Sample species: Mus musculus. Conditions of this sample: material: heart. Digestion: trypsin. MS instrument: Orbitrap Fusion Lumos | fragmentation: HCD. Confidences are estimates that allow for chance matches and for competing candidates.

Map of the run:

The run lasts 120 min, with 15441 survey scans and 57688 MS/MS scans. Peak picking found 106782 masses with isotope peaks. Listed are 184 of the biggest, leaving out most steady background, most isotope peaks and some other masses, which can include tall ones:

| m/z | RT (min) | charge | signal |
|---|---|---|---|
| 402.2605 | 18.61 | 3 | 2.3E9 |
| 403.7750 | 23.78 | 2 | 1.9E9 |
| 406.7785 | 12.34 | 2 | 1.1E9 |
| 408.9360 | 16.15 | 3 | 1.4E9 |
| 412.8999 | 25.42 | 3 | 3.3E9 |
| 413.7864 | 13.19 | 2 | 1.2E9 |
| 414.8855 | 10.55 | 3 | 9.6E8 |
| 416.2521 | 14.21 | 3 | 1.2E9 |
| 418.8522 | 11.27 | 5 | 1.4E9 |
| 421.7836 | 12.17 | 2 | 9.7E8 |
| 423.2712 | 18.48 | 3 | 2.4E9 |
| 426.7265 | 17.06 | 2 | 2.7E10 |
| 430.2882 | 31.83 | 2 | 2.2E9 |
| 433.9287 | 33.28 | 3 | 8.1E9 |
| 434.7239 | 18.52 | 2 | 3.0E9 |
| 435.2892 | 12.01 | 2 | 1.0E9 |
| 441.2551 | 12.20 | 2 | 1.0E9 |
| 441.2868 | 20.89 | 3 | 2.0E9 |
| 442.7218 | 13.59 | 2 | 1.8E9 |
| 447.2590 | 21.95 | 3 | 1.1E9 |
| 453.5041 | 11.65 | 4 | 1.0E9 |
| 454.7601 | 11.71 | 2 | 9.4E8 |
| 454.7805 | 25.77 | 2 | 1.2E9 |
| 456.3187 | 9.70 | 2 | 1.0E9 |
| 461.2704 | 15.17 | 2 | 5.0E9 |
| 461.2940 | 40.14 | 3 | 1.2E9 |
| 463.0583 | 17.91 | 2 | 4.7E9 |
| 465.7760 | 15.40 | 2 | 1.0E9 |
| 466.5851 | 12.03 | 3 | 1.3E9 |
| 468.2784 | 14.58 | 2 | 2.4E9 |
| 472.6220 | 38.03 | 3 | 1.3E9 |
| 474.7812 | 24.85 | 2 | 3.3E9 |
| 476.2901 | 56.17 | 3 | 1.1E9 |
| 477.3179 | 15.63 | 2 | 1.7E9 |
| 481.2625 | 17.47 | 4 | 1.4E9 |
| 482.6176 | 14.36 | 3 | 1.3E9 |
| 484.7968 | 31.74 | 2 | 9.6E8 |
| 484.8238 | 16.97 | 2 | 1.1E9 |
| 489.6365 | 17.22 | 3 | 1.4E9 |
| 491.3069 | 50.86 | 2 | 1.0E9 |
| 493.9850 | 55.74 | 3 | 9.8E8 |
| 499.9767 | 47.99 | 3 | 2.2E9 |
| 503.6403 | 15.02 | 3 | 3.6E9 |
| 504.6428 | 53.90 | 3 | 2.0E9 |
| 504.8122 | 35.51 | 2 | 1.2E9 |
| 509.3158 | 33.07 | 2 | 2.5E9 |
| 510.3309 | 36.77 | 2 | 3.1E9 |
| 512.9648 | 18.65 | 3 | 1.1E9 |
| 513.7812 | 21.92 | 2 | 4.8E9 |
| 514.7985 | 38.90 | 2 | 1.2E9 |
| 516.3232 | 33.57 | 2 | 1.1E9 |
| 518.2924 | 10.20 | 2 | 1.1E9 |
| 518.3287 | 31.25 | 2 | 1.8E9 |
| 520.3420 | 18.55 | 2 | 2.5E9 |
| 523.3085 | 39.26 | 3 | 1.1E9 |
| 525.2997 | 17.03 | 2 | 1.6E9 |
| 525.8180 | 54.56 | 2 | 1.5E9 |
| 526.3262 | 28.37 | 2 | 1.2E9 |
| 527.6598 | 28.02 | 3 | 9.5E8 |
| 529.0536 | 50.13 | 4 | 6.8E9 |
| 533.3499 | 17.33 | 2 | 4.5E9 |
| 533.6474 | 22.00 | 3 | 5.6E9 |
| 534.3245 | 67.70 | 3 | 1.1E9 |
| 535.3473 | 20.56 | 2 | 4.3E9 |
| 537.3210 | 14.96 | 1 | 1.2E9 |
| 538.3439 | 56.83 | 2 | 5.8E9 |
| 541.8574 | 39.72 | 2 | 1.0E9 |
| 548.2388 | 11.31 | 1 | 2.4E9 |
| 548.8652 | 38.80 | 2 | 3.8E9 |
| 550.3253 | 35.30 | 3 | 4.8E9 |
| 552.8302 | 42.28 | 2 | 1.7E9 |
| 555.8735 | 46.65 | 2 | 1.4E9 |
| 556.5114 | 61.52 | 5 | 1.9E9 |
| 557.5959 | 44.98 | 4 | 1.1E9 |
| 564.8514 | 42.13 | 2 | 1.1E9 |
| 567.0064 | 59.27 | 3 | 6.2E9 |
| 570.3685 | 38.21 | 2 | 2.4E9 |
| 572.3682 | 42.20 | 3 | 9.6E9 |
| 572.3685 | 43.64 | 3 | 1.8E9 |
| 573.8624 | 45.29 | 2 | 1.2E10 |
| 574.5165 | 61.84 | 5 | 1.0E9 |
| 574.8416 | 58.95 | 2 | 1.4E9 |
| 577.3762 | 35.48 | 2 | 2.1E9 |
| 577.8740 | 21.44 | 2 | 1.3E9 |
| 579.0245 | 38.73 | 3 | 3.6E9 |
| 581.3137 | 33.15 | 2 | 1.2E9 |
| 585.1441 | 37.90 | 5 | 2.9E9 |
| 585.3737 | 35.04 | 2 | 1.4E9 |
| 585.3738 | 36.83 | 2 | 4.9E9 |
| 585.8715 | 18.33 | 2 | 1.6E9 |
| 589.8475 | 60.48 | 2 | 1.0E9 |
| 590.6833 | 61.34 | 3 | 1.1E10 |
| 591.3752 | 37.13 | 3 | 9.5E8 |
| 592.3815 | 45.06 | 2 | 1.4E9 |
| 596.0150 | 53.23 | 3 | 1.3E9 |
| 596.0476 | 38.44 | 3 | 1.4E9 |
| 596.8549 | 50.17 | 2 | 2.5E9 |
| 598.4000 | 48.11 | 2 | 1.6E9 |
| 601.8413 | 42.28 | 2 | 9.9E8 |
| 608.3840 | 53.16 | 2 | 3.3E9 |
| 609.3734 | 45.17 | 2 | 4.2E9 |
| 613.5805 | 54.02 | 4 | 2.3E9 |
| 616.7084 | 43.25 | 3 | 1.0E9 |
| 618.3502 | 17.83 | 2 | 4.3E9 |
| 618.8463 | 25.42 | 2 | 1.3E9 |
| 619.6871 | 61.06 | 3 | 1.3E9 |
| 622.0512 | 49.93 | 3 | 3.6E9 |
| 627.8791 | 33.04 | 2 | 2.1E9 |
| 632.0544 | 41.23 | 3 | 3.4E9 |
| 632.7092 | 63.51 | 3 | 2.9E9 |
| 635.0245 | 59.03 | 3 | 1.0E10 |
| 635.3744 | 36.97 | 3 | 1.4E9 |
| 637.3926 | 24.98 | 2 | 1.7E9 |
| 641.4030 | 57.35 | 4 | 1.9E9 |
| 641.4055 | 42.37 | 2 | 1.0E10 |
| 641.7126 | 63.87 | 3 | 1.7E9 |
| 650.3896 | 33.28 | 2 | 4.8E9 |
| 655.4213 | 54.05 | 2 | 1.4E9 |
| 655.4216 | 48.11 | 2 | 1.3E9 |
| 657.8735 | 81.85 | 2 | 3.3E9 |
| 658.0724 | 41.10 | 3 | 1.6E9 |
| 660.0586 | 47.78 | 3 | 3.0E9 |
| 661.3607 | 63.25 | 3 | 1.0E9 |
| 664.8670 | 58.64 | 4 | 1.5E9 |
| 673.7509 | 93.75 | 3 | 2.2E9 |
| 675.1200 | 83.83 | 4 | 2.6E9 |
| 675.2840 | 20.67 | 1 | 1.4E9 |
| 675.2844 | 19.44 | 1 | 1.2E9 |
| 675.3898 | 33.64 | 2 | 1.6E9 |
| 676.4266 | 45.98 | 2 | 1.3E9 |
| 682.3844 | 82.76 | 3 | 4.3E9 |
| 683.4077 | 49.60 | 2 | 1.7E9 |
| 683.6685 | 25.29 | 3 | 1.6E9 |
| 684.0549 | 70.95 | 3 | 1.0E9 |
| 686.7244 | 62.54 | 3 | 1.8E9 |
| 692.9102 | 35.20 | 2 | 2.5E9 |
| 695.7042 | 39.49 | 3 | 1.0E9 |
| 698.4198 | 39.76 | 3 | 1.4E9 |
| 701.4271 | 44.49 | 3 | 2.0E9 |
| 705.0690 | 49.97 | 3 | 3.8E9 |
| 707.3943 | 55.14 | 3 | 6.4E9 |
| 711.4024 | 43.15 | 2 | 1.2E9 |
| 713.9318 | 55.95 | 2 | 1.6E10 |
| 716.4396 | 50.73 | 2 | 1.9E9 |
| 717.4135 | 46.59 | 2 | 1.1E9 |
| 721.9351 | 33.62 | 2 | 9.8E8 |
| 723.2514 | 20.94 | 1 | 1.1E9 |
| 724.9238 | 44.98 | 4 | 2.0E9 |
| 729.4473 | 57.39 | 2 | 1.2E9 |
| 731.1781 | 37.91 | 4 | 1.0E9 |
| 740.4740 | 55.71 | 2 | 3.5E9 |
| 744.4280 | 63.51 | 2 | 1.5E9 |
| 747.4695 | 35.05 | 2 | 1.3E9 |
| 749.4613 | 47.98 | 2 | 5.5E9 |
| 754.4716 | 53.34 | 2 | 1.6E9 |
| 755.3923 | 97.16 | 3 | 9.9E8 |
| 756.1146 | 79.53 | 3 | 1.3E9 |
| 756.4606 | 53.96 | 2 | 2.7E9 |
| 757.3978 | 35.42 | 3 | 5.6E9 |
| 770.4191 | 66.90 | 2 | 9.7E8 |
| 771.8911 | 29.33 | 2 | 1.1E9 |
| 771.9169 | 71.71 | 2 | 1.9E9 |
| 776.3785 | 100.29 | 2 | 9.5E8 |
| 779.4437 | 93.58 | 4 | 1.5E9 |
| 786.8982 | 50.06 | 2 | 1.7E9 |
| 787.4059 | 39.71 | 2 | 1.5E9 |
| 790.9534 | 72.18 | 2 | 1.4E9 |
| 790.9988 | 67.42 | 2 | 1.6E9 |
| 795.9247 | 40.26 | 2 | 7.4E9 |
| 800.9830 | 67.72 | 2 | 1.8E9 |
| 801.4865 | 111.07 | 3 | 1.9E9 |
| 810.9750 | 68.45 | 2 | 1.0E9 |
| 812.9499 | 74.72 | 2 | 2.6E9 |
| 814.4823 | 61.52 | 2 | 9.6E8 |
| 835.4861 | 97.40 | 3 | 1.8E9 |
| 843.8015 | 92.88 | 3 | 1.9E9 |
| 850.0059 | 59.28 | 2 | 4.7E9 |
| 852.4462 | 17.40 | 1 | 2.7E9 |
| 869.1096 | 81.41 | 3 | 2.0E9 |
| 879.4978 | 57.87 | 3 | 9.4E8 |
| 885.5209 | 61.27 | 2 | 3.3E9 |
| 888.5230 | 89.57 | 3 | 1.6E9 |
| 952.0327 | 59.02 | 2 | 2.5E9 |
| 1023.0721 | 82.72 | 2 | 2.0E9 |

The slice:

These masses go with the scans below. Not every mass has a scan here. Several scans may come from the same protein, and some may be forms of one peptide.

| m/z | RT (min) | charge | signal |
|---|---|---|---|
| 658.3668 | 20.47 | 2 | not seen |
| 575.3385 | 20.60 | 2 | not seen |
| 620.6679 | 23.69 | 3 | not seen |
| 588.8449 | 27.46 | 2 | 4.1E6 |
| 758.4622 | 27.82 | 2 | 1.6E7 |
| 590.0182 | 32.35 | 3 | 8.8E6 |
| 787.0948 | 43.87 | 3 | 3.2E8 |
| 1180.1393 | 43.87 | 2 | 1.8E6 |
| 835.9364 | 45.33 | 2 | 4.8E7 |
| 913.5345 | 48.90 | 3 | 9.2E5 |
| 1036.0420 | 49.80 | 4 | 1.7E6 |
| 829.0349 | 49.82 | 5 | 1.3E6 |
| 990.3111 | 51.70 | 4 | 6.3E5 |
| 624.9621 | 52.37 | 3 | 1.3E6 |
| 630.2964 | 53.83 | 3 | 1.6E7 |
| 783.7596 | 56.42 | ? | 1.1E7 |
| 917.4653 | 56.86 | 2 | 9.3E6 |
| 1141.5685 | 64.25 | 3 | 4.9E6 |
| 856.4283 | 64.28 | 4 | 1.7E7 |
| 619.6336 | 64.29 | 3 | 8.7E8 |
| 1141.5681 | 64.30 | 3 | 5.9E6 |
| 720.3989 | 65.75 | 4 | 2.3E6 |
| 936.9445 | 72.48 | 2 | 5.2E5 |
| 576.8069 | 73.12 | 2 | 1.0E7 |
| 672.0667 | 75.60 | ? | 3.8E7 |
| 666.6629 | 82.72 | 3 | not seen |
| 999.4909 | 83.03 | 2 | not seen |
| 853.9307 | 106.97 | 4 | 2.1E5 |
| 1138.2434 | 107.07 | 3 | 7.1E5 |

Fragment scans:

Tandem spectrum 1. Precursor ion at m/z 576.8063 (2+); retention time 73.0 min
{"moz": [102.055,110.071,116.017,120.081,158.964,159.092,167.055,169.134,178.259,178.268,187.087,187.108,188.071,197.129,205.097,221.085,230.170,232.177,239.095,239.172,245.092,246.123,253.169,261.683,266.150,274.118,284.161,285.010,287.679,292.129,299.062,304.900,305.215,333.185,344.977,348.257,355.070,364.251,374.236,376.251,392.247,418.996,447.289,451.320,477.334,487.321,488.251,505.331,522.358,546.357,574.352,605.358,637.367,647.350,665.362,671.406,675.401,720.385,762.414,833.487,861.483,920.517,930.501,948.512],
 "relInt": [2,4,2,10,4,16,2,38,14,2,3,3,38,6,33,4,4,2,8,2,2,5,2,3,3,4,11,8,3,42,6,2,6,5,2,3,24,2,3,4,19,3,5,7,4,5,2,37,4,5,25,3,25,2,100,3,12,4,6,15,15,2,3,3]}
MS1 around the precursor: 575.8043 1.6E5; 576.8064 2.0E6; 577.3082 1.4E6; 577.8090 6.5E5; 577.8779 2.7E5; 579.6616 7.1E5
Peak assignments: 159.092 = imm(W), 169.134 = int(PV-CO), 187.087 = y1-H2O, 187.108 = int(VS), 197.129 = int(PV), 205.097 = y1, 266.150 = int(PVS-H2O), 274.118 = y2-H2O, 284.161 = int(PVS), 292.129 = y2, 305.215 = whole tag, 364.251 = a1, 392.247 = b1, 477.334 = a2, 487.321 = b2-H2O, 488.251 = y4, 505.331 = b2, 637.367 = a3, 647.350 = b3-H2O, 665.362 = b3, 762.414 = b4, 833.487 = a5, 861.483 = b5, 920.517 = a6, 930.501 = b6-H2O, 948.512 = b6
Shortlist:
#1 [+304.2071]-SLC[+57.0215]PVSW, probability 0.99
Protein: Cytochrome c oxidase subunit 6B1 (Cox6b1, P56391)

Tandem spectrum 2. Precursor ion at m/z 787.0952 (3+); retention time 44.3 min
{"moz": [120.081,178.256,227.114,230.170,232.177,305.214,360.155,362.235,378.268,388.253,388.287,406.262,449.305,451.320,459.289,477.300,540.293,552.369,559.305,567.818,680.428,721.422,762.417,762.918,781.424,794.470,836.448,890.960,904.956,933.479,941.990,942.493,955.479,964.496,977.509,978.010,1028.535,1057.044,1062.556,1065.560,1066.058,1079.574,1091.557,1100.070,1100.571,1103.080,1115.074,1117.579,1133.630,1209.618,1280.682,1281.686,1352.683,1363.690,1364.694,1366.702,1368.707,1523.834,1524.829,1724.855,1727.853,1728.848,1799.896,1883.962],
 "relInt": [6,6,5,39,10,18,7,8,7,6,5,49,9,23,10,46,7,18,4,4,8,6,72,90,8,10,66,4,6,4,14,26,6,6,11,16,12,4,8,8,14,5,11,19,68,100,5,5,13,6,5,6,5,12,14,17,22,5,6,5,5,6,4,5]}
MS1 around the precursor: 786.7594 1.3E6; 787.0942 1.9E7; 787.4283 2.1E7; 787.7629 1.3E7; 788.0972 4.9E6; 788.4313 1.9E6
Peak assignments: 120.081 = imm(F), 305.214 = whole tag, 360.155 = int(PFD), 378.268 = a1, 406.262 = b1, 449.305 = a2, 451.320 = y1, 459.289 = b2-H2O, 477.300 = b2, 540.293 = b7^2, 552.369 = y2, 680.428 = y3, 721.422 = b4, 762.417 = y10^2, 762.918 = y10^2 M+1, 781.424 = precursor-NH3^3, 794.470 = y4, 836.448 = b5, 933.479 = y13-NH3^2, 941.990 = y13^2, 942.493 = y13^2 M+1, 977.509 = y14^2, 978.010 = y14^2 M+1, 1062.556 = b7-NH3, 1079.574 = b7, 1133.630 = y7, 1209.618 = b8-NH3, 1280.682 = y8, 1281.686 = y8 M+1, 1523.834 = y10, 1524.829 = y10 M+1
Shortlist:
#1 [+304.2071]-TAPFDSRFPNQNQTK[+304.2071], probability 0.99
Protein: Cytochrome c oxidase subunit 6B1 (Cox6b1, P56391)

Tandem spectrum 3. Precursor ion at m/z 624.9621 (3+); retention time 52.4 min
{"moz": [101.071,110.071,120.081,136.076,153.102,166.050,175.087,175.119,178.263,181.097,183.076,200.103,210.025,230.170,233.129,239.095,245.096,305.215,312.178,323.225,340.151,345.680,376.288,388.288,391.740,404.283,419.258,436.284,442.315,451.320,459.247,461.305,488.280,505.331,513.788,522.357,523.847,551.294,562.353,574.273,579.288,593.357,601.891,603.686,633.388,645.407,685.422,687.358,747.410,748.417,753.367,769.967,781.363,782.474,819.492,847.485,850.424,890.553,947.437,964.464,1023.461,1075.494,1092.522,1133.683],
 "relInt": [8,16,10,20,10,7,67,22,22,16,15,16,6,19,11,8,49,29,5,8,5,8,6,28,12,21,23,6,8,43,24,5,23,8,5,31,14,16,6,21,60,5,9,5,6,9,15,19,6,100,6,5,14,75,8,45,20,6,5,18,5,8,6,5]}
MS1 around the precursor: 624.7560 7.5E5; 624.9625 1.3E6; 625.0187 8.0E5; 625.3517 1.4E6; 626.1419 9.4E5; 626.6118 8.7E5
Peak assignments: 101.071 = imm(Q), 110.071 = imm(H), 120.081 = imm(F), 136.076 = imm(Y), 175.119 = y1, 305.215 = whole tag, 312.178 = y2, 419.258 = b1, 459.247 = y3, 551.294 = a2, 574.273 = y4, 579.288 = b2, 687.358 = y5, 753.367 = a3, 781.363 = b3, 850.424 = y6, 947.437 = y7-NH3, 964.464 = y7, 1023.461 = b5, 1075.494 = y8-NH3, 1092.522 = y8
Shortlist:
#1 [+304.2071]-NC[+57.0215]W[+15.9949]QNYLDFHR, probability 0.90
Protein: Cytochrome c oxidase subunit 6B1 (Cox6b1, P56391)

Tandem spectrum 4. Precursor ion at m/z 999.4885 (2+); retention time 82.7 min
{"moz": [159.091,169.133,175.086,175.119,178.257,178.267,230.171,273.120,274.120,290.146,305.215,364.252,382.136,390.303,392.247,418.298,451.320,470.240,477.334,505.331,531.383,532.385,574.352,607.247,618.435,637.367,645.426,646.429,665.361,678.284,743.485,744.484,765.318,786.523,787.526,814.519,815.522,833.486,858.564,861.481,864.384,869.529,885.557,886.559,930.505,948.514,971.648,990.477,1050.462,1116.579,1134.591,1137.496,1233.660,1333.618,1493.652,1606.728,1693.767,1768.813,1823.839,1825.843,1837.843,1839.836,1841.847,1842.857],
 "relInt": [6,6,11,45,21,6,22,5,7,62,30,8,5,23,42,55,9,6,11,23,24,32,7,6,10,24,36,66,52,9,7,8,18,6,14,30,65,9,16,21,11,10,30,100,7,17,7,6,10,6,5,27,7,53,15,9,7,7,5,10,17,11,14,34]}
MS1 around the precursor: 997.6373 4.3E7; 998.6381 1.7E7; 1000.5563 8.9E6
Relative to scan 1, the neutral mass is about 845.36 Da heavier. Shared peaks include scan 1's b1, b2, b3, b5 and b6. Shifted by that mass: scan 1's y1 to 1050.462 (y8 here), y2 to 1137.496 (y9 here), y4 to 1333.618 (y11 here).
Peak assignments: 159.091 = imm(W), 175.119 = y1, 273.120 = y2-NH3, 290.146 = y2, 305.215 = whole tag, 364.252 = a1, 392.247 = b1, 470.240 = int(LC[+57.0215]PV), 477.334 = a2, 505.331 = b2, 607.247 = y4, 637.367 = a3, 665.361 = b3, 678.284 = y5, 765.318 = y6, 833.486 = a5, 861.481 = b5, 864.384 = y7, 930.505 = b6-H2O, 948.514 = b6, 990.477 = precursor-H2O^2, 1050.462 = y8, 1116.579 = b7-H2O, 1134.591 = b7, 1137.496 = y9, 1233.660 = b8, 1333.618 = y11, 1493.652 = y12, 1606.728 = y13
Shortlist:
#1 [+304.2071]-SLC[+57.0215]PVSWVSAW[+15.9949]DDR, probability 0.75
Protein: Cytochrome c oxidase subunit 6B1 (Cox6b1, P56391), if the peptide is right

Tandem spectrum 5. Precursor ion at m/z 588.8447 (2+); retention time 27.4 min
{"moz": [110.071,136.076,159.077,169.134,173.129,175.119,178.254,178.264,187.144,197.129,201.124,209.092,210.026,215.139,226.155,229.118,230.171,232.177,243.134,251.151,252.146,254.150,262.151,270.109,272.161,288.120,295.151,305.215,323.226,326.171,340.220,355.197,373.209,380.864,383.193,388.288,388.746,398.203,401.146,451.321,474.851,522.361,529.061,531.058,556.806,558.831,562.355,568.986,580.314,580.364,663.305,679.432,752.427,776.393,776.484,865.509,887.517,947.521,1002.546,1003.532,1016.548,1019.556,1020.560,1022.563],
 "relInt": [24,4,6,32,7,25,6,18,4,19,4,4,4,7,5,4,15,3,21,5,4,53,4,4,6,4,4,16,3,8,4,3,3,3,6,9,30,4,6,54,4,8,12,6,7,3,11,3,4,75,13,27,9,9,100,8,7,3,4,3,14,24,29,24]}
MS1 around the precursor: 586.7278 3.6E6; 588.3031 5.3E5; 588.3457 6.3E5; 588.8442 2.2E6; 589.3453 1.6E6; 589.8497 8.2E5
Peak assignments: 159.077 = b2, 169.134 = int(PV-CO), 187.144 = int(TL-CO), 197.129 = int(PV), 201.124 = int(VE-CO), 215.139 = int(TL), 229.118 = int(VE), 243.134 = int(LE), 254.150 = b3-H2O, 272.161 = b3, 305.215 = whole tag, 326.171 = int(EPV), 383.193 = b4-H2O, 388.746 = y4^2, 451.321 = y1, 562.355 = y2-H2O, 580.364 = y2, 679.432 = y3, 776.484 = y4, 887.517 = y5-H2O
Shortlist:
#1 GTLEPVEK[+304.2071], probability 0.99
Protein: Heat shock-related 70 kDa protein 2 (Hspa2, P17156) (or a close relative)

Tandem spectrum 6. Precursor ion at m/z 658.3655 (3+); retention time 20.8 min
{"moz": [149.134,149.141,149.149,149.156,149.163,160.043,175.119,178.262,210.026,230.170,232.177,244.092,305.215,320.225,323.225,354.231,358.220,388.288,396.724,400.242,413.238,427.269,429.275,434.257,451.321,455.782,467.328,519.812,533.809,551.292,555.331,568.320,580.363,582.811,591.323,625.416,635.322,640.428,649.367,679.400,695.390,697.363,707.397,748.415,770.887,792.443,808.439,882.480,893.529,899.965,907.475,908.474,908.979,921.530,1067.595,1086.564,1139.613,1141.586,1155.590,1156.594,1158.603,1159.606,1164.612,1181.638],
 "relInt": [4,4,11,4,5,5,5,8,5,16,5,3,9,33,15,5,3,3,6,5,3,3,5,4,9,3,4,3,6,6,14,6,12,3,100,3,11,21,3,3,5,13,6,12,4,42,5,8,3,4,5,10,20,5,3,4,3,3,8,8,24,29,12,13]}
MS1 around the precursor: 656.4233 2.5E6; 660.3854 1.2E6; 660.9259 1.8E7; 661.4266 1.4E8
Peak assignments: 244.092 = int(QD), 305.215 = whole tag, 396.724 = y4^2, 400.242 = b3, 413.238 = b7^2, 451.321 = y1, 533.809 = b9^2, 580.363 = y2, 582.811 = b10-NH3^2, 591.323 = b10^2, 695.390 = y3, 697.363 = b12^2, 707.397 = b6-NH3, 792.443 = y4, 808.439 = b7-NH3, 907.475 = y5, 921.530 = b8-NH3, 1164.612 = b10-NH3, 1181.638 = b10
Shortlist:
#1 SRRPQVTLQDPDEK[+304.2071], probability 0.99
Protein: NADH-cytochrome b5 reductase 1 (Cyb5r1, Q9DB73)

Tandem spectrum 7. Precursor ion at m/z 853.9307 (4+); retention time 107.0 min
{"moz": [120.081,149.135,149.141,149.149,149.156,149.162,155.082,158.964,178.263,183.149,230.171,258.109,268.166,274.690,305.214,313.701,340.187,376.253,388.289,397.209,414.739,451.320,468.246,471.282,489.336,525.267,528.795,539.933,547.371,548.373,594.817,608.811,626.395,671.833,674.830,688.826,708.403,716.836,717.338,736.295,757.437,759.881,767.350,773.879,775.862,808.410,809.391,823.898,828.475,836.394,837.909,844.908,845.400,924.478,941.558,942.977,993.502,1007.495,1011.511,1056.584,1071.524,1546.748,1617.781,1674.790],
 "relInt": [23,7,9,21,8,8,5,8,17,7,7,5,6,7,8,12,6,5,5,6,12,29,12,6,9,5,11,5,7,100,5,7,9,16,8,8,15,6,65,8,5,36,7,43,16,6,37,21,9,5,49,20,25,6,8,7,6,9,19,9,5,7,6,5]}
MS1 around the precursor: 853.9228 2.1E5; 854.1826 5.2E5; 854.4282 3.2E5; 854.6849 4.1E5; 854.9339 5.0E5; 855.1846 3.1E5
Peak assignments: 120.081 = imm(F), 155.082 = int(GP), 258.109 = int(EQ), 268.166 = int(GPL), 274.690 = y2^2, 305.214 = whole tag, 313.701 = b3^2, 340.187 = int(PLE), 376.253 = b1, 397.209 = int(GPLE), 414.739 = b5^2, 451.320 = y1, 468.246 = int(PLEQ), 471.282 = b6^2, 489.336 = b2, 528.795 = b7^2, 548.373 = y2, 608.811 = b8^2, 626.395 = b3, 688.826 = b9^2, 708.403 = y3, 717.338 = b10^2, 757.437 = b4, 773.879 = b11^2, 809.391 = b12^2, 828.475 = b5, 837.909 = b13^2, 924.478 = y5, 941.558 = b6, 942.977 = b15^2, 993.502 = y6-H2O, 1007.495 = b16^2, 1011.511 = y6, 1056.584 = b7, 1071.524 = b17^2, 1546.748 = b11, 1617.781 = b12
Shortlist:
#1 [+304.2071]-AIHMALDC[+57.0215]C[+57.0215]GIAGPLEQFISDTC[+57.0215]PK[+304.2071], probability 0.99
Protein: CD9 antigen (Cd9, P40240)

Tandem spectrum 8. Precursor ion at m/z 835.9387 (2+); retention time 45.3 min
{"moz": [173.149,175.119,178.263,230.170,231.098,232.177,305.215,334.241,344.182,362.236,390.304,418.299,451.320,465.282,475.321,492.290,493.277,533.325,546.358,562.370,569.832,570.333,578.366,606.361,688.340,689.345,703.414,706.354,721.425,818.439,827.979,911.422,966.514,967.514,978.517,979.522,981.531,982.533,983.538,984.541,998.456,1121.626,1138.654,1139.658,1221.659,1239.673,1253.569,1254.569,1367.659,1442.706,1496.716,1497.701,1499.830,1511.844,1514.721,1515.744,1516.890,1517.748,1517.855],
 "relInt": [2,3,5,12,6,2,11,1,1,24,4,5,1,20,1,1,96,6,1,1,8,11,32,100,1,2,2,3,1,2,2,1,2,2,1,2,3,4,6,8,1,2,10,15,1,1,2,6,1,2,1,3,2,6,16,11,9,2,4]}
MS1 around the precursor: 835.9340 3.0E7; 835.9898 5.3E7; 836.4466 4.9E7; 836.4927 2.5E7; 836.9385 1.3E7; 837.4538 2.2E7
Peak assignments: 175.119 = y1, 305.215 = whole tag, 390.304 = a1, 418.299 = b1, 475.321 = b2, 546.358 = b3, 1253.569 = y12
Shortlist:
#1 [+304.2071]-IGAQSGLGC[+57.0215]NSFR, probability 0.90
Protein: Natriuretic peptides A (Nppa, P05125)

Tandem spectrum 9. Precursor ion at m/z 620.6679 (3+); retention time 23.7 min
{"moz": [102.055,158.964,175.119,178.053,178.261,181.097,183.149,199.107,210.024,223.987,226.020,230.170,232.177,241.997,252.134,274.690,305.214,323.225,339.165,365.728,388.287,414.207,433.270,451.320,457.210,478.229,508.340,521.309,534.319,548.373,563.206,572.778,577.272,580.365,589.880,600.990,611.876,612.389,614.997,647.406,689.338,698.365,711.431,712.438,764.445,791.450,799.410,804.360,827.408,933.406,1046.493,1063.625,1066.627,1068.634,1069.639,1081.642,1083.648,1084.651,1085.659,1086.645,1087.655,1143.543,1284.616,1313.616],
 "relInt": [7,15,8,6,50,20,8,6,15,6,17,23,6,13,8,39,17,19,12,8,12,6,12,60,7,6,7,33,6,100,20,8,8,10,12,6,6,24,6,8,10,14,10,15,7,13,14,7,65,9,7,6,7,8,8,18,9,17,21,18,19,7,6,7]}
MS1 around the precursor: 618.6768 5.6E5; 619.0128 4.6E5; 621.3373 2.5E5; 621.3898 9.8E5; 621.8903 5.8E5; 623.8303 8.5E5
Peak assignments: 102.055 = imm(E), 274.690 = y2^2, 305.214 = whole tag, 414.207 = b7^2, 451.320 = y1, 548.373 = y2, 614.997 = precursor-NH3^3, 698.365 = b6, 764.445 = y4, 799.410 = a7, 827.408 = b7
Shortlist:
#1 MLREPAEPTASEPK[+304.2071], probability 0.80
Protein: PDZ and LIM domain protein 4 (Pdlim4, P70271), if the peptide is right

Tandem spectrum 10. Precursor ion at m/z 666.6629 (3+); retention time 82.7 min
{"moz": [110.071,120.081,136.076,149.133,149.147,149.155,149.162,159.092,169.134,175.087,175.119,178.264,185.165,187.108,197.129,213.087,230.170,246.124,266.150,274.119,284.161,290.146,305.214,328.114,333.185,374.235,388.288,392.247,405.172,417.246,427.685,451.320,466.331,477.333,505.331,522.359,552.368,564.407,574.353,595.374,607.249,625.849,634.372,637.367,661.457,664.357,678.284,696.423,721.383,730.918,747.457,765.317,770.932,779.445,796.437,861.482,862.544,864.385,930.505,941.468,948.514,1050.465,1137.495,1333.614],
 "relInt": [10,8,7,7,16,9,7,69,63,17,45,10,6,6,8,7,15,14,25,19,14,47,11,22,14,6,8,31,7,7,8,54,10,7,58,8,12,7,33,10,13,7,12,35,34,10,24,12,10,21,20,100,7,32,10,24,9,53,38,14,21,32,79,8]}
Against scan 1, the neutral mass is about 845.37 Da heavier. The peaks in common include that scan's b1, b2, b5 and b6. Shifted by that mass: that scan's y1 to 1050.465 (y8 here), y2 to 1137.495 (y9 here), y4 to 1333.614 (y11 here).
Peak assignments: 159.092 = imm(W), 169.134 = int(PV-CO), 175.119 = y1, 187.108 = int(VS), 197.129 = int(PV), 246.124 = int(SW-CO), 266.150 = int(PVS-H2O), 274.119 = int(SW), 284.161 = int(PVS), 290.146 = y2, 305.214 = whole tag, 392.247 = b1, 405.172 = y3, 477.333 = a2, 505.331 = b2, 607.249 = y4, 637.367 = a3, 678.284 = y5, 765.317 = y6, 861.482 = b5, 864.385 = y7, 930.505 = b6-H2O, 948.514 = b6, 1050.465 = y8, 1137.495 = y9, 1333.614 = y11
Shortlist:
#1 [+304.2071]-SLC[+57.0215]PVSWVSAW[+15.9949]DDR, probability 0.90
Protein: Cytochrome c oxidase subunit 6B1 (Cox6b1, P56391)

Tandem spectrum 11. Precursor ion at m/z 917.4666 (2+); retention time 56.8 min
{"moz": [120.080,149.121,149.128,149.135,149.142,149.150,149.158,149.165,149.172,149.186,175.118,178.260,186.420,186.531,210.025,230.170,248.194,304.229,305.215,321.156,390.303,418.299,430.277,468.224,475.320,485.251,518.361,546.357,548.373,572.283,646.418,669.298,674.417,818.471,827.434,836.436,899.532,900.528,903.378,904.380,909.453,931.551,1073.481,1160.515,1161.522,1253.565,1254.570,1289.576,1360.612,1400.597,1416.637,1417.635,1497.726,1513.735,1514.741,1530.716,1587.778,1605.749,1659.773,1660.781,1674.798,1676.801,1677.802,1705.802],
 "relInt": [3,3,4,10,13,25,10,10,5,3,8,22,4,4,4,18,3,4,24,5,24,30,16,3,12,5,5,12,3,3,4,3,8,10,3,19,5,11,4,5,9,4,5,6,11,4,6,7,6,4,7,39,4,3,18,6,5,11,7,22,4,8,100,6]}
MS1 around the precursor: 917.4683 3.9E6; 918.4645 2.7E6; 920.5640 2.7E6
Against scan 8, the neutral mass is about 163.06 Da heavier. Recurring here: that scan's b1, b2 and b3. Moved by the same mass: scan 8's y12 to 1416.637 (y13 here).
Peak assignments: 120.080 = imm(F), 305.215 = whole tag, 321.156 = y2-NH3, 390.303 = a1, 418.299 = b1, 468.224 = y3-NH3, 475.320 = b2, 485.251 = y3, 518.361 = a3, 546.357 = b3, 572.283 = y4, 646.418 = a4, 669.298 = y5-NH3, 674.417 = b4, 818.471 = b6, 903.378 = y7, 931.551 = b7, 1073.481 = y9, 1160.515 = y10, 1416.637 = y13
Shortlist:
#1 [+304.2071]-IGAQSGLGC[+57.0215]NSFRY, probability 0.99
Protein: Natriuretic peptides A (Nppa, P05125)

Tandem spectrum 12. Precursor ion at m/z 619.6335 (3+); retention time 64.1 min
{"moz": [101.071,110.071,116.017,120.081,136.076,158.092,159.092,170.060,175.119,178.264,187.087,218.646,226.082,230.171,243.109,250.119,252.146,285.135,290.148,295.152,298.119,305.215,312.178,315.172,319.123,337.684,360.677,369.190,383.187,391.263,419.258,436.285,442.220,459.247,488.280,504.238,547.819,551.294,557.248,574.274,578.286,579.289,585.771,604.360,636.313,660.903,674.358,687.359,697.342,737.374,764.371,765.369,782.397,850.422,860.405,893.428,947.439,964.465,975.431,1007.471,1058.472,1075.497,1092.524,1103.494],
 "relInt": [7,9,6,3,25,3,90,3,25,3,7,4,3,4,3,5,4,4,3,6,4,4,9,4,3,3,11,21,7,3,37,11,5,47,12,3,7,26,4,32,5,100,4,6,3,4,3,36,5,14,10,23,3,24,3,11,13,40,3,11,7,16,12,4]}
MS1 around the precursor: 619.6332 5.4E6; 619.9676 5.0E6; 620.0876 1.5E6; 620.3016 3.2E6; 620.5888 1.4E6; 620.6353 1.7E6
Compared with scan 3, the neutral mass is about 15.99 Da lighter. Shared peaks include that scan's y1, y2, y3, y4, y5, y6, y7 and y8. Shifted by that mass: scan 3's b3 to 765.369, b5 to 1007.471.
Peak assignments: 101.071 = imm(Q), 110.071 = imm(H), 120.081 = imm(F), 136.076 = imm(Y), 158.092 = y1-NH3, 159.092 = imm(W), 175.119 = y1, 243.109 = int(QN), 285.135 = int(FH), 295.152 = y2-NH3, 305.215 = whole tag, 312.178 = y2, 391.263 = a1, 419.258 = b1, 442.220 = y3-NH3, 459.247 = y3, 551.294 = a2, 557.248 = y4-NH3, 574.274 = y4, 579.289 = b2, 687.359 = y5, 737.374 = a3, 765.369 = b3, 850.422 = y6, 893.428 = b4, 947.439 = y7-NH3, 964.465 = y7, 1007.471 = b5, 1075.497 = y8-NH3, 1092.524 = y8
Shortlist:
#1 [+304.2071]-NC[+57.0215]WQNYLDFHR, probability 0.99
Protein: Cytochrome c oxidase subunit 6B1 (Cox6b1, P56391)

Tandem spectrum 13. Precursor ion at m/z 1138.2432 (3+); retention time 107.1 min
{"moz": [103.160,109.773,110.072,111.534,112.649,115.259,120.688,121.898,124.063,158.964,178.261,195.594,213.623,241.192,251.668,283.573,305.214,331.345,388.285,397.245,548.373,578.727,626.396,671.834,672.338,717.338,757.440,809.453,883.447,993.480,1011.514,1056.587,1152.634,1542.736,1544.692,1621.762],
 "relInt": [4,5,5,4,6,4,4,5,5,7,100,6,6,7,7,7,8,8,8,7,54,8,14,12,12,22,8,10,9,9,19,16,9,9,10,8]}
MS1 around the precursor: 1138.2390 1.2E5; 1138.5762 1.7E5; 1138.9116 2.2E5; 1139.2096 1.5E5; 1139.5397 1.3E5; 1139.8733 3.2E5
Same neutral mass as scan 7, in a different charge state and at about the same time. Shared peaks include scan 7's b3, b4, b7, b10^2, y2 and y6.
Peak assignments: 110.072 = imm(H), 305.214 = whole tag, 548.373 = y2, 626.396 = b3, 717.338 = b10^2, 757.440 = b4, 809.453 = y4, 1011.514 = y6, 1056.587 = b7
Shortlist:
#1 [+304.2071]-AIHMALDC[+57.0215]C[+57.0215]GIAGPLEQFISDTC[+57.0215]PK[+304.2071], probability 0.90
Protein: CD9 antigen (Cd9, P40240)

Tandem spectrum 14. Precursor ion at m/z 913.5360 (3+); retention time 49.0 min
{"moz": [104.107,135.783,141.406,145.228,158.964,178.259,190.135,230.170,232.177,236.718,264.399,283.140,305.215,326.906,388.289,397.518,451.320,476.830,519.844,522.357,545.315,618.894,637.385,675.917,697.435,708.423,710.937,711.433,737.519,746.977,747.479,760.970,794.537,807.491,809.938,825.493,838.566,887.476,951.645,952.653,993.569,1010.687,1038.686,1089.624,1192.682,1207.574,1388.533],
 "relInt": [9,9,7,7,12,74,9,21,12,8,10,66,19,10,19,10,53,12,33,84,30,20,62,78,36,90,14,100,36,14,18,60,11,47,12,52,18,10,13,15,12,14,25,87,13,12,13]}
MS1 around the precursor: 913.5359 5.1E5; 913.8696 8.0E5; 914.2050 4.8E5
Peak assignments: 283.140 = int(PGQ), 305.215 = whole tag, 451.320 = y1, 519.844 = b4^2, 522.357 = y2, 545.315 = y8^2, 618.894 = b6^2, 637.385 = y3, 675.917 = b7^2, 708.423 = y4, 711.433 = b8^2, 737.519 = b1, 760.970 = b9^2, 807.491 = y5, 825.493 = b10^2, 838.566 = b2, 951.645 = b3, 952.653 = b3 M+1, 1010.687 = a4, 1038.686 = b4, 1089.624 = y8
Shortlist:
#1 [+304.2071]-K[+304.2071]TLSPTNAVEPGQVADAK[+304.2071], probability 0.99
Protein: EMILIN-2 (Emilin2, Q8K482)

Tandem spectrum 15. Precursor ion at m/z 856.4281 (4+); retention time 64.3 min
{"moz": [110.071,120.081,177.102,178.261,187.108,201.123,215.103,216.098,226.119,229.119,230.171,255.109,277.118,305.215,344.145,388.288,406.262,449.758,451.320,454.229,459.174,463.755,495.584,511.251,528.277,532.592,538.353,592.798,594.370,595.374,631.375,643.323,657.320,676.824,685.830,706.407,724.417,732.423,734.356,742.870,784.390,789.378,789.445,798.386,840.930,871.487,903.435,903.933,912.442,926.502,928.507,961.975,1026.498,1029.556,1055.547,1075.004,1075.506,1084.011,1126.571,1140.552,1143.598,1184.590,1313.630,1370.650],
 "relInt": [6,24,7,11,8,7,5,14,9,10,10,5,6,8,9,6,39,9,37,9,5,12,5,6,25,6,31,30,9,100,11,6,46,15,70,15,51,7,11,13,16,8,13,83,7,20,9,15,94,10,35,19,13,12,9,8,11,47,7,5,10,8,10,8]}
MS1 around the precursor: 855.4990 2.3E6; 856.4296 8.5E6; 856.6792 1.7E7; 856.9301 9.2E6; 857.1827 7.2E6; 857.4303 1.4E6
Peak assignments: 110.071 = imm(H), 120.081 = imm(F), 187.108 = int(DV-CO), 201.123 = int(LD-CO), 215.103 = int(DV), 216.098 = int(NT), 226.119 = int(PQ), 229.119 = int(LD), 277.118 = int(FE), 305.215 = whole tag, 344.145 = int(DVE), 406.262 = b1, 451.320 = y1, 454.229 = int(PQLD), 459.174 = int(DVED), 463.755 = b7^2, 528.277 = b8^2, 538.353 = y2, 592.798 = b9^2, 595.374 = y3, 631.375 = b4, 657.320 = b10^2, 676.824 = b11-H2O^2, 685.830 = b11^2, 706.407 = y4-H2O, 724.417 = y4, 732.423 = b5, 734.356 = b12^2, 789.378 = b13-H2O^2, 789.445 = b6, 798.386 = b13^2, 871.487 = y5, 903.435 = b15-H2O^2, 903.933 = b15-NH3^2, 912.442 = b15^2, 926.502 = b7, 928.507 = y6, 961.975 = b16^2, 1026.498 = b17^2, 1029.556 = y7, 1055.547 = b8, 1075.004 = b18-H2O^2, 1075.506 = b18-NH3^2, 1084.011 = b18^2, 1126.571 = y8-NH3, 1140.552 = b19^2, 1143.598 = y8, 1184.590 = b9, 1313.630 = b10, 1370.650 = b11
Shortlist:
#1 [+304.2071]-TPGATGHEEEGPQLDVEDLNTGFEGSK[+304.2071], probability 0.99
Protein: Isoform 2 of Sarcalumenin (Srl, Q7TQ48-1)

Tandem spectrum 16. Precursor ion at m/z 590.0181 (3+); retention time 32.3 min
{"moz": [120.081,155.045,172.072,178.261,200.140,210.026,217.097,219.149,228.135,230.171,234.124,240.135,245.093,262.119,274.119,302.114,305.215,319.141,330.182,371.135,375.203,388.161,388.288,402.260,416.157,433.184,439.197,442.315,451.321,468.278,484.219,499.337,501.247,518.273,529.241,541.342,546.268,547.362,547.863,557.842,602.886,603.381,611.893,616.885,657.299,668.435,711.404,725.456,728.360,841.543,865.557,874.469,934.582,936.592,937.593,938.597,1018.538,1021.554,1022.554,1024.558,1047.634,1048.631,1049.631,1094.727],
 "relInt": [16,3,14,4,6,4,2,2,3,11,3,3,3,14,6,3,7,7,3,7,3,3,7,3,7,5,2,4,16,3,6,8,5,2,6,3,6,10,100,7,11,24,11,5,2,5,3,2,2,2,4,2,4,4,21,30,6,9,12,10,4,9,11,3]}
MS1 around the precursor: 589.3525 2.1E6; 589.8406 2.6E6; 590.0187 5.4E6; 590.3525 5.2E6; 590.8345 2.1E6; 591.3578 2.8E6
Peak assignments: 120.081 = imm(F), 155.045 = b2-NH3, 172.072 = b2, 200.140 = int(NI-CO), 228.135 = int(NI), 234.124 = int(NF-CO), 262.119 = int(NF), 302.114 = b3-NH3, 305.215 = whole tag, 319.141 = b3, 375.203 = int(FNI), 416.157 = b4-NH3, 433.184 = b4, 442.315 = y2^2, 451.321 = y1, 499.337 = y3^2, 518.273 = a5, 529.241 = b5-NH3, 546.268 = b5, 547.863 = y4^2, 603.381 = y5-NH3^2, 611.893 = y5^2, 657.299 = b6-NH3, 668.435 = y6^2, 725.456 = y7^2, 1094.727 = y4
Shortlist:
#1 GNFNIQPNK[+304.2071]K[+304.2071], probability 0.99
Protein: NADH-cytochrome b5 reductase 1 (Cyb5r1, Q9DB73)

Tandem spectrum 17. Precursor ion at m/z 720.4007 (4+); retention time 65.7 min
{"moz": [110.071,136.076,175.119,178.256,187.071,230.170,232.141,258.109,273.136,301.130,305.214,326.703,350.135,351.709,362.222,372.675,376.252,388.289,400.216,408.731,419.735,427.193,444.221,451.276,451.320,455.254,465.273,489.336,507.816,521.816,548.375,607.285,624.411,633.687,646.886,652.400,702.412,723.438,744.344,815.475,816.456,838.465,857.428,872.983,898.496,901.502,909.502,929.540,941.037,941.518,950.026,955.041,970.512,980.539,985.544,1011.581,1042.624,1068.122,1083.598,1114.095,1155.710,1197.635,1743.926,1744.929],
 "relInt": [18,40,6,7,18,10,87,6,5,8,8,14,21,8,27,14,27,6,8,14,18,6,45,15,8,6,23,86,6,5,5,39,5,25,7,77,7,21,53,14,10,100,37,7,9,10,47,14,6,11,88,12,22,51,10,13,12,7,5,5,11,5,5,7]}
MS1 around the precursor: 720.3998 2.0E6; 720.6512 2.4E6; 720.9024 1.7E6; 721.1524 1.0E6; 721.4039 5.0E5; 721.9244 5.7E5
Peak assignments: 110.071 = imm(H), 136.076 = imm(Y), 175.119 = y1, 187.071 = int(AD), 232.141 = y2, 258.109 = int(ADA), 273.136 = int(HY-CO), 301.130 = int(HY), 305.214 = whole tag, 350.135 = int(YAD), 372.675 = y6^2, 376.252 = b1, 427.193 = y4-NH3, 444.221 = y4, 489.336 = b2, 607.285 = y5, 624.411 = a3, 633.687 = y14^3, 652.400 = b3, 702.412 = int(PGDK[+304.2071]), 723.438 = b4, 744.344 = y6, 815.475 = y11^2, 816.456 = int(PGDK[+304.2071]N), 838.465 = b5, 857.428 = y7, 872.983 = y12^2, 898.496 = b12^2, 901.502 = y13^2, 909.502 = b6, 929.540 = int(PGDK[+304.2071]NL), 941.518 = y14-NH3^2, 950.026 = y14^2, 955.041 = b13^2, 970.512 = y8, 980.539 = b7, 985.544 = y15^2, 1011.581 = b14^2, 1068.122 = b15^2, 1083.598 = y9, 1114.095 = y18^2, 1197.635 = y10
Shortlist:
#1 [+304.2071]-ALYADAAPGDK[+304.2071]NLLLHYPDGR, probability 0.99
Protein: Isoform 2 of Sarcalumenin (Srl, Q7TQ48-1)

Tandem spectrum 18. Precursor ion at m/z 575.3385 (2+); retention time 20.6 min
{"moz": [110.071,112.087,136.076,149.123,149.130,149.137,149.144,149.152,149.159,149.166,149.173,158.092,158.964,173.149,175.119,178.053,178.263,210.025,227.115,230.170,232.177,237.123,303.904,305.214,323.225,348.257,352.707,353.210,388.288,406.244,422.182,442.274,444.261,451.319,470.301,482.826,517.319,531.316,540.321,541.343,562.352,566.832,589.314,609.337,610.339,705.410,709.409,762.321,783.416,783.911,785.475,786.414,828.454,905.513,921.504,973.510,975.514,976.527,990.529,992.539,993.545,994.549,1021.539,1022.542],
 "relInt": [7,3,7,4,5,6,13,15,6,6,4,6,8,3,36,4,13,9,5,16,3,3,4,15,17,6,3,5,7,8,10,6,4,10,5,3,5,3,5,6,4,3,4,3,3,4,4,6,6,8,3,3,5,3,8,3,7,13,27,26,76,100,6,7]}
Peak assignments: none made
Shortlist: no confident match

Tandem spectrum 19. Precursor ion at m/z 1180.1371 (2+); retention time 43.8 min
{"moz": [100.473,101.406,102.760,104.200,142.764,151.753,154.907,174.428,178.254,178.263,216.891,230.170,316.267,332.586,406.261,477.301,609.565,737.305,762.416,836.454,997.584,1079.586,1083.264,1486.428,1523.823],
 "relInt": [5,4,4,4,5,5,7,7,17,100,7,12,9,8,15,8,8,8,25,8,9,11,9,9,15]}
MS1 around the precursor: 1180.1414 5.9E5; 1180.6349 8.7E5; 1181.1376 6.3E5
The same neutral mass as scan 2, at another charge. Recurring here: scan 2's b1, b2, b5, b7, y10 and y10^2.
Peak assignments: 406.261 = b1, 477.301 = b2, 762.416 = y10^2, 836.454 = b5, 1079.586 = b7, 1523.823 = y10
Shortlist:
#1 [+304.2071]-TAPFDSRFPNQNQTK[+304.2071], probability 0.90
Protein: Cytochrome c oxidase subunit 6B1 (Cox6b1, P56391)

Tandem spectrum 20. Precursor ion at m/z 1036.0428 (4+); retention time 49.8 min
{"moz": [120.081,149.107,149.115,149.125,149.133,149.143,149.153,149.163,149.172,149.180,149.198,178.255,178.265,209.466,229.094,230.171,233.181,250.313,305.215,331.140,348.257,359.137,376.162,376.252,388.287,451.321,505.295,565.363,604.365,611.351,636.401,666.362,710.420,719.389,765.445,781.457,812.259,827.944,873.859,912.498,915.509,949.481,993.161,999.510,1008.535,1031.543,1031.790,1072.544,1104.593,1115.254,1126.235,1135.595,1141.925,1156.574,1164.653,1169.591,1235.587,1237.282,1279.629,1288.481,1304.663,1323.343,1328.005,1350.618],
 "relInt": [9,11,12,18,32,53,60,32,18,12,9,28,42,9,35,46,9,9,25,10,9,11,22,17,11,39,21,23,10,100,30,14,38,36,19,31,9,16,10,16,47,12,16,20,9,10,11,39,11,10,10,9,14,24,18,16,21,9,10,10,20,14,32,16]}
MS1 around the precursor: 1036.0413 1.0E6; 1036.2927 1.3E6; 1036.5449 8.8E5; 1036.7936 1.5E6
Peak assignments: 305.215 = whole tag, 348.257 = a1, 376.252 = b1, 451.321 = y1, 505.295 = b2, 565.363 = y2, 604.365 = b3, 636.401 = y3, 666.362 = int(PRPSLD), 719.389 = b4, 765.445 = y4, 827.944 = b10^2, 915.509 = y15^2, 949.481 = b6, 993.161 = b22^3, 999.510 = b13^2, 1008.535 = y17^2, 1031.543 = precursor-H2O^4, 1031.790 = precursor-NH3^4, 1126.235 = b27^3, 1156.574 = b16^2, 1164.653 = y9
Shortlist:
#1 [+304.2071]-AEVDTESGEK[+304.2071]VEDQGEPRPSLDAGSAIEANK[+304.2071], probability 0.90
Protein: Isoform 2 of Sarcalumenin (Srl, Q7TQ48-1)

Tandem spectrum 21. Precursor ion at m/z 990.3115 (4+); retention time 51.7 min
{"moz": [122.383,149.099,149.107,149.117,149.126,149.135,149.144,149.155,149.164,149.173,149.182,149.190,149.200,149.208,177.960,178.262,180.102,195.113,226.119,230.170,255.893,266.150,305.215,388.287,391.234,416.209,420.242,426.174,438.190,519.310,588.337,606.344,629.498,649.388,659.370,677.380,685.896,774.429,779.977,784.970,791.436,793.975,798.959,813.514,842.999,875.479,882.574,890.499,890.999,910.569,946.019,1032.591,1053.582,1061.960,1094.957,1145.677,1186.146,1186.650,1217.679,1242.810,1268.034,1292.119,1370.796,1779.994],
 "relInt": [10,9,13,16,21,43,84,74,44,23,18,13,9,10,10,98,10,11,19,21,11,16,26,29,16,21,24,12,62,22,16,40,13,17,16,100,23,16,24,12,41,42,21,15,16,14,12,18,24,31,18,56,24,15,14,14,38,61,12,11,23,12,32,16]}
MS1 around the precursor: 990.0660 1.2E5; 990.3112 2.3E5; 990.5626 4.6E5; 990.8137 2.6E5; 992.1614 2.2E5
Peak assignments: 266.150 = int(APP), 305.215 = whole tag, 391.234 = int(PPPV), 420.242 = b1, 519.310 = b2, 588.337 = b3-H2O, 606.344 = b3, 649.388 = a4, 659.370 = b4-H2O, 677.380 = b4, 685.896 = y9^2, 774.429 = b5, 784.970 = b10-H2O^2, 793.975 = b10^2, 813.514 = int(PPVSK[+304.2071]), 890.499 = y13^2, 890.999 = y13^2 M+1, 910.569 = int(PPPVSK[+304.2071]), 946.019 = y14-NH3^2, 1032.591 = y6, 1053.582 = y16^2, 1145.677 = y7, 1186.146 = y19^2, 1186.650 = y19^2 M+1, 1370.796 = y9, 1779.994 = y13
Shortlist:
#1 [+304.2071]-DVSAPPPVSK[+304.2071]PPAPTQPSPQPQIPC[+57.0215]PARK[+304.2071] at M+1, probability 0.90
Protein: Pyruvate dehydrogenase protein X component, mitochondrial (Pdhx, Q8BKZ9)

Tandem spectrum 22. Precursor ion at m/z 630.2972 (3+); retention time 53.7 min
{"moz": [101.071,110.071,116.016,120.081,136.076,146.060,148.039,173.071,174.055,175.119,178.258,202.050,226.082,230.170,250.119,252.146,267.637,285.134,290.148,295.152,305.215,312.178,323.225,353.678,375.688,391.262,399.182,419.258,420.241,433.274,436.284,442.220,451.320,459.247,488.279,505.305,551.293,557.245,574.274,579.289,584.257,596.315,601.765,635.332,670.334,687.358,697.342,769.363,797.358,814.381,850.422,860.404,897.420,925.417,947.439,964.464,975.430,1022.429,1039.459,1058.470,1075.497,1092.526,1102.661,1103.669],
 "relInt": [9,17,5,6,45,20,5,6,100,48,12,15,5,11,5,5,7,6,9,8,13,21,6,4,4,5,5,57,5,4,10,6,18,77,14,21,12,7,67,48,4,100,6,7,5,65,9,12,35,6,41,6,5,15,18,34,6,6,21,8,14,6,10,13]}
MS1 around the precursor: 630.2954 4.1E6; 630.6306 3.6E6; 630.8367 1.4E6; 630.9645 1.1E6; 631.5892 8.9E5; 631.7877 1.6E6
Relative to scan 12, this peptide measures about 31.99 Da heavier. Recurring here: that scan's y1, y2, y3, y4, y5, y6, y7 and y8. Moved by the same mass: that scan's b3 to 797.358, b4 to 925.417, b5 to 1039.459.
Peak assignments: 101.071 = imm(Q), 110.071 = imm(H), 120.081 = imm(F), 136.076 = imm(Y), 175.119 = y1, 285.134 = int(FH), 295.152 = y2-NH3, 305.215 = whole tag, 312.178 = y2, 391.262 = a1, 419.258 = b1, 442.220 = y3-NH3, 459.247 = y3, 551.293 = a2, 557.245 = y4-NH3, 574.274 = y4, 579.289 = b2, 670.334 = y5-NH3, 687.358 = y5, 769.363 = a3, 797.358 = b3, 850.422 = y6, 897.420 = a4, 925.417 = b4, 947.439 = y7-NH3, 964.464 = y7, 1022.429 = b5-NH3, 1039.459 = b5, 1075.497 = y8-NH3, 1092.526 = y8
Shortlist:
#1 [+304.2071]-NC[+57.0215]W[+31.9898]QNYLDFHR, probability 0.90
Protein: Cytochrome c oxidase subunit 6B1 (Cox6b1, P56391)

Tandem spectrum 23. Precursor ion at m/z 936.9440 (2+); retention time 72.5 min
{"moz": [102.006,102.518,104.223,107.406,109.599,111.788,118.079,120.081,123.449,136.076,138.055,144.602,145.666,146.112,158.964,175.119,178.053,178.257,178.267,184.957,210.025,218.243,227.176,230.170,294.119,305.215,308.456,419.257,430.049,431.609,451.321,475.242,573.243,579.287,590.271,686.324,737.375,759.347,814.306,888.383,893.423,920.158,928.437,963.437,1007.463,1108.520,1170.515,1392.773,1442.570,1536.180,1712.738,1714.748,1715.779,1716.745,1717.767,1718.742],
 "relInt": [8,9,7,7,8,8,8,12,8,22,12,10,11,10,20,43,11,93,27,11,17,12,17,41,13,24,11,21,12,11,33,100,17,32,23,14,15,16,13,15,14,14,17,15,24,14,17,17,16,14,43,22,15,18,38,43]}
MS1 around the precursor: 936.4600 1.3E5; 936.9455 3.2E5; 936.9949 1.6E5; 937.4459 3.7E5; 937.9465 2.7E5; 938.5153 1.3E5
The same neutral mass as scan 3, in a different charge state, but 20 min later. A modification may sit on another residue here, which would move the fragments between the two sites. The peaks in common include that scan's b1, b2 and y1.
Peak assignments: 120.081 = imm(F), 136.076 = imm(Y), 175.119 = y1, 305.215 = whole tag, 419.257 = b1, 475.242 = y3, 573.243 = y4-NH3, 579.287 = b2, 590.271 = y4, 686.324 = y5-NH3, 737.375 = a3, 893.423 = b4, 928.437 = precursor-NH3^2, 963.437 = y7-NH3, 1007.463 = b5, 1108.520 = y8, 1170.515 = b6
Shortlist:
#1 [+304.2071]-NC[+57.0215]WQNYLDFH[+15.9949]R, probability 0.75
Protein: Cytochrome c oxidase subunit 6B1 (Cox6b1, P56391), if the peptide is right

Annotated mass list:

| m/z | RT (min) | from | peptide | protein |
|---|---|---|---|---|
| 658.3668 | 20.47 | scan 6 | SRRPQVTLQDPDEK[+304.2071] | Cyb5r1 |
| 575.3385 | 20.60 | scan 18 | not assigned | - |
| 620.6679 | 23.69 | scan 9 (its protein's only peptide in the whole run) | MLREPAEPTASEPK[+304.2071] (uncertain) | Pdlim4, if the peptide is right (rests on one peptide) |
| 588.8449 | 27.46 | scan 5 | GTLEPVEK[+304.2071] | Hspa2 (or a close relative) |
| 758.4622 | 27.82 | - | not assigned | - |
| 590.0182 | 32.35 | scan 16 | GNFNIQPNK[+304.2071]K[+304.2071] | Cyb5r1 |
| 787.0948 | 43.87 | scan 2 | [+304.2071]-TAPFDSRFPNQNQTK[+304.2071] | Cox6b1 |
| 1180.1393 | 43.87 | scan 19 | [+304.2071]-TAPFDSRFPNQNQTK[+304.2071] | Cox6b1 |
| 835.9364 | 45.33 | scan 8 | [+304.2071]-IGAQSGLGC[+57.0215]NSFR | Nppa |
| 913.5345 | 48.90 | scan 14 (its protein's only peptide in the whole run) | [+304.2071]-K[+304.2071]TLSPTNAVEPGQVADAK[+304.2071] | Emilin2 (rests on one peptide) |
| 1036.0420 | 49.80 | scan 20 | [+304.2071]-AEVDTESGEK[+304.2071]VEDQGEPRPSLDAGSAIEANK[+304.2071] | Srl |
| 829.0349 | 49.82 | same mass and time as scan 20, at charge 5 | [+304.2071]-AEVDTESGEK[+304.2071]VEDQGEPRPSLDAGSAIEANK[+304.2071] | Srl |
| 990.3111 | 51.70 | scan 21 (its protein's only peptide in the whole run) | [+304.2071]-DVSAPPPVSK[+304.2071]PPAPTQPSPQPQIPC[+57.0215]PARK[+304.2071] at M+1 | Pdhx (rests on one peptide) |
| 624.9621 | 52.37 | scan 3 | [+304.2071]-NC[+57.0215]W[+15.9949]QNYLDFHR | Cox6b1 |
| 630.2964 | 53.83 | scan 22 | [+304.2071]-NC[+57.0215]W[+31.9898]QNYLDFHR | Cox6b1 |
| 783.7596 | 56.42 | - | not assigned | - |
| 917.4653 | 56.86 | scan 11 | [+304.2071]-IGAQSGLGC[+57.0215]NSFRY | Nppa |
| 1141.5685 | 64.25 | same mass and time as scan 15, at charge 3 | [+304.2071]-TPGATGHEEEGPQLDVEDLNTGFEGSK[+304.2071] | Srl |
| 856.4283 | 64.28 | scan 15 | [+304.2071]-TPGATGHEEEGPQLDVEDLNTGFEGSK[+304.2071] | Srl |
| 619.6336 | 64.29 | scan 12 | [+304.2071]-NC[+57.0215]WQNYLDFHR | Cox6b1 |
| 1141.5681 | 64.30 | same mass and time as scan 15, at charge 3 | [+304.2071]-TPGATGHEEEGPQLDVEDLNTGFEGSK[+304.2071] | Srl |
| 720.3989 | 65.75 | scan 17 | [+304.2071]-ALYADAAPGDK[+304.2071]NLLLHYPDGR | Srl |
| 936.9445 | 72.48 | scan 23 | [+304.2071]-NC[+57.0215]WQNYLDFH[+15.9949]R (uncertain) | Cox6b1, if the peptide is right |
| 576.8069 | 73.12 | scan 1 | [+304.2071]-SLC[+57.0215]PVSW | Cox6b1 |
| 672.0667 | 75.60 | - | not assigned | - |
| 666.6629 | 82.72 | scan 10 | [+304.2071]-SLC[+57.0215]PVSWVSAW[+15.9949]DDR | Cox6b1 |
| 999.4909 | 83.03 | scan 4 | [+304.2071]-SLC[+57.0215]PVSWVSAW[+15.9949]DDR (uncertain) | Cox6b1, if the peptide is right |
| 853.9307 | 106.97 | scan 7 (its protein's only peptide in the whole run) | [+304.2071]-AIHMALDC[+57.0215]C[+57.0215]GIAGPLEQFISDTC[+57.0215]PK[+304.2071] | Cd9 (rests on one peptide) |
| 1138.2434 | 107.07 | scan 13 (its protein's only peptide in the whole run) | [+304.2071]-AIHMALDC[+57.0215]C[+57.0215]GIAGPLEQFISDTC[+57.0215]PK[+304.2071] | Cd9 (rests on one peptide) |

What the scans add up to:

- Scans 1, 2, 3, 10, 12, 19 and 22: 4 peptides of Cytochrome c oxidase subunit 6B1 (Cox6b1, P56391). These scans cover residues 14-39 and 63-76 of its 86 residues. Scans 4 and 23 may belong here too.
- Scans 6 and 16: 2 peptides of NADH-cytochrome b5 reductase 1 (Cyb5r1, Q9DB73). These scans cover residues 33-46 and 159-168 of its 305 residues.
- Scans 8 and 11: 2 peptides of Natriuretic peptides A (Nppa, P05125). These scans cover residues 137-150 of its 152 residues.
- Scans 15, 17 and 20: 3 peptides of Isoform 2 of Sarcalumenin (Srl, Q7TQ48-1). These scans cover residues 54-74, 298-328 and 407-433 of its 910 residues.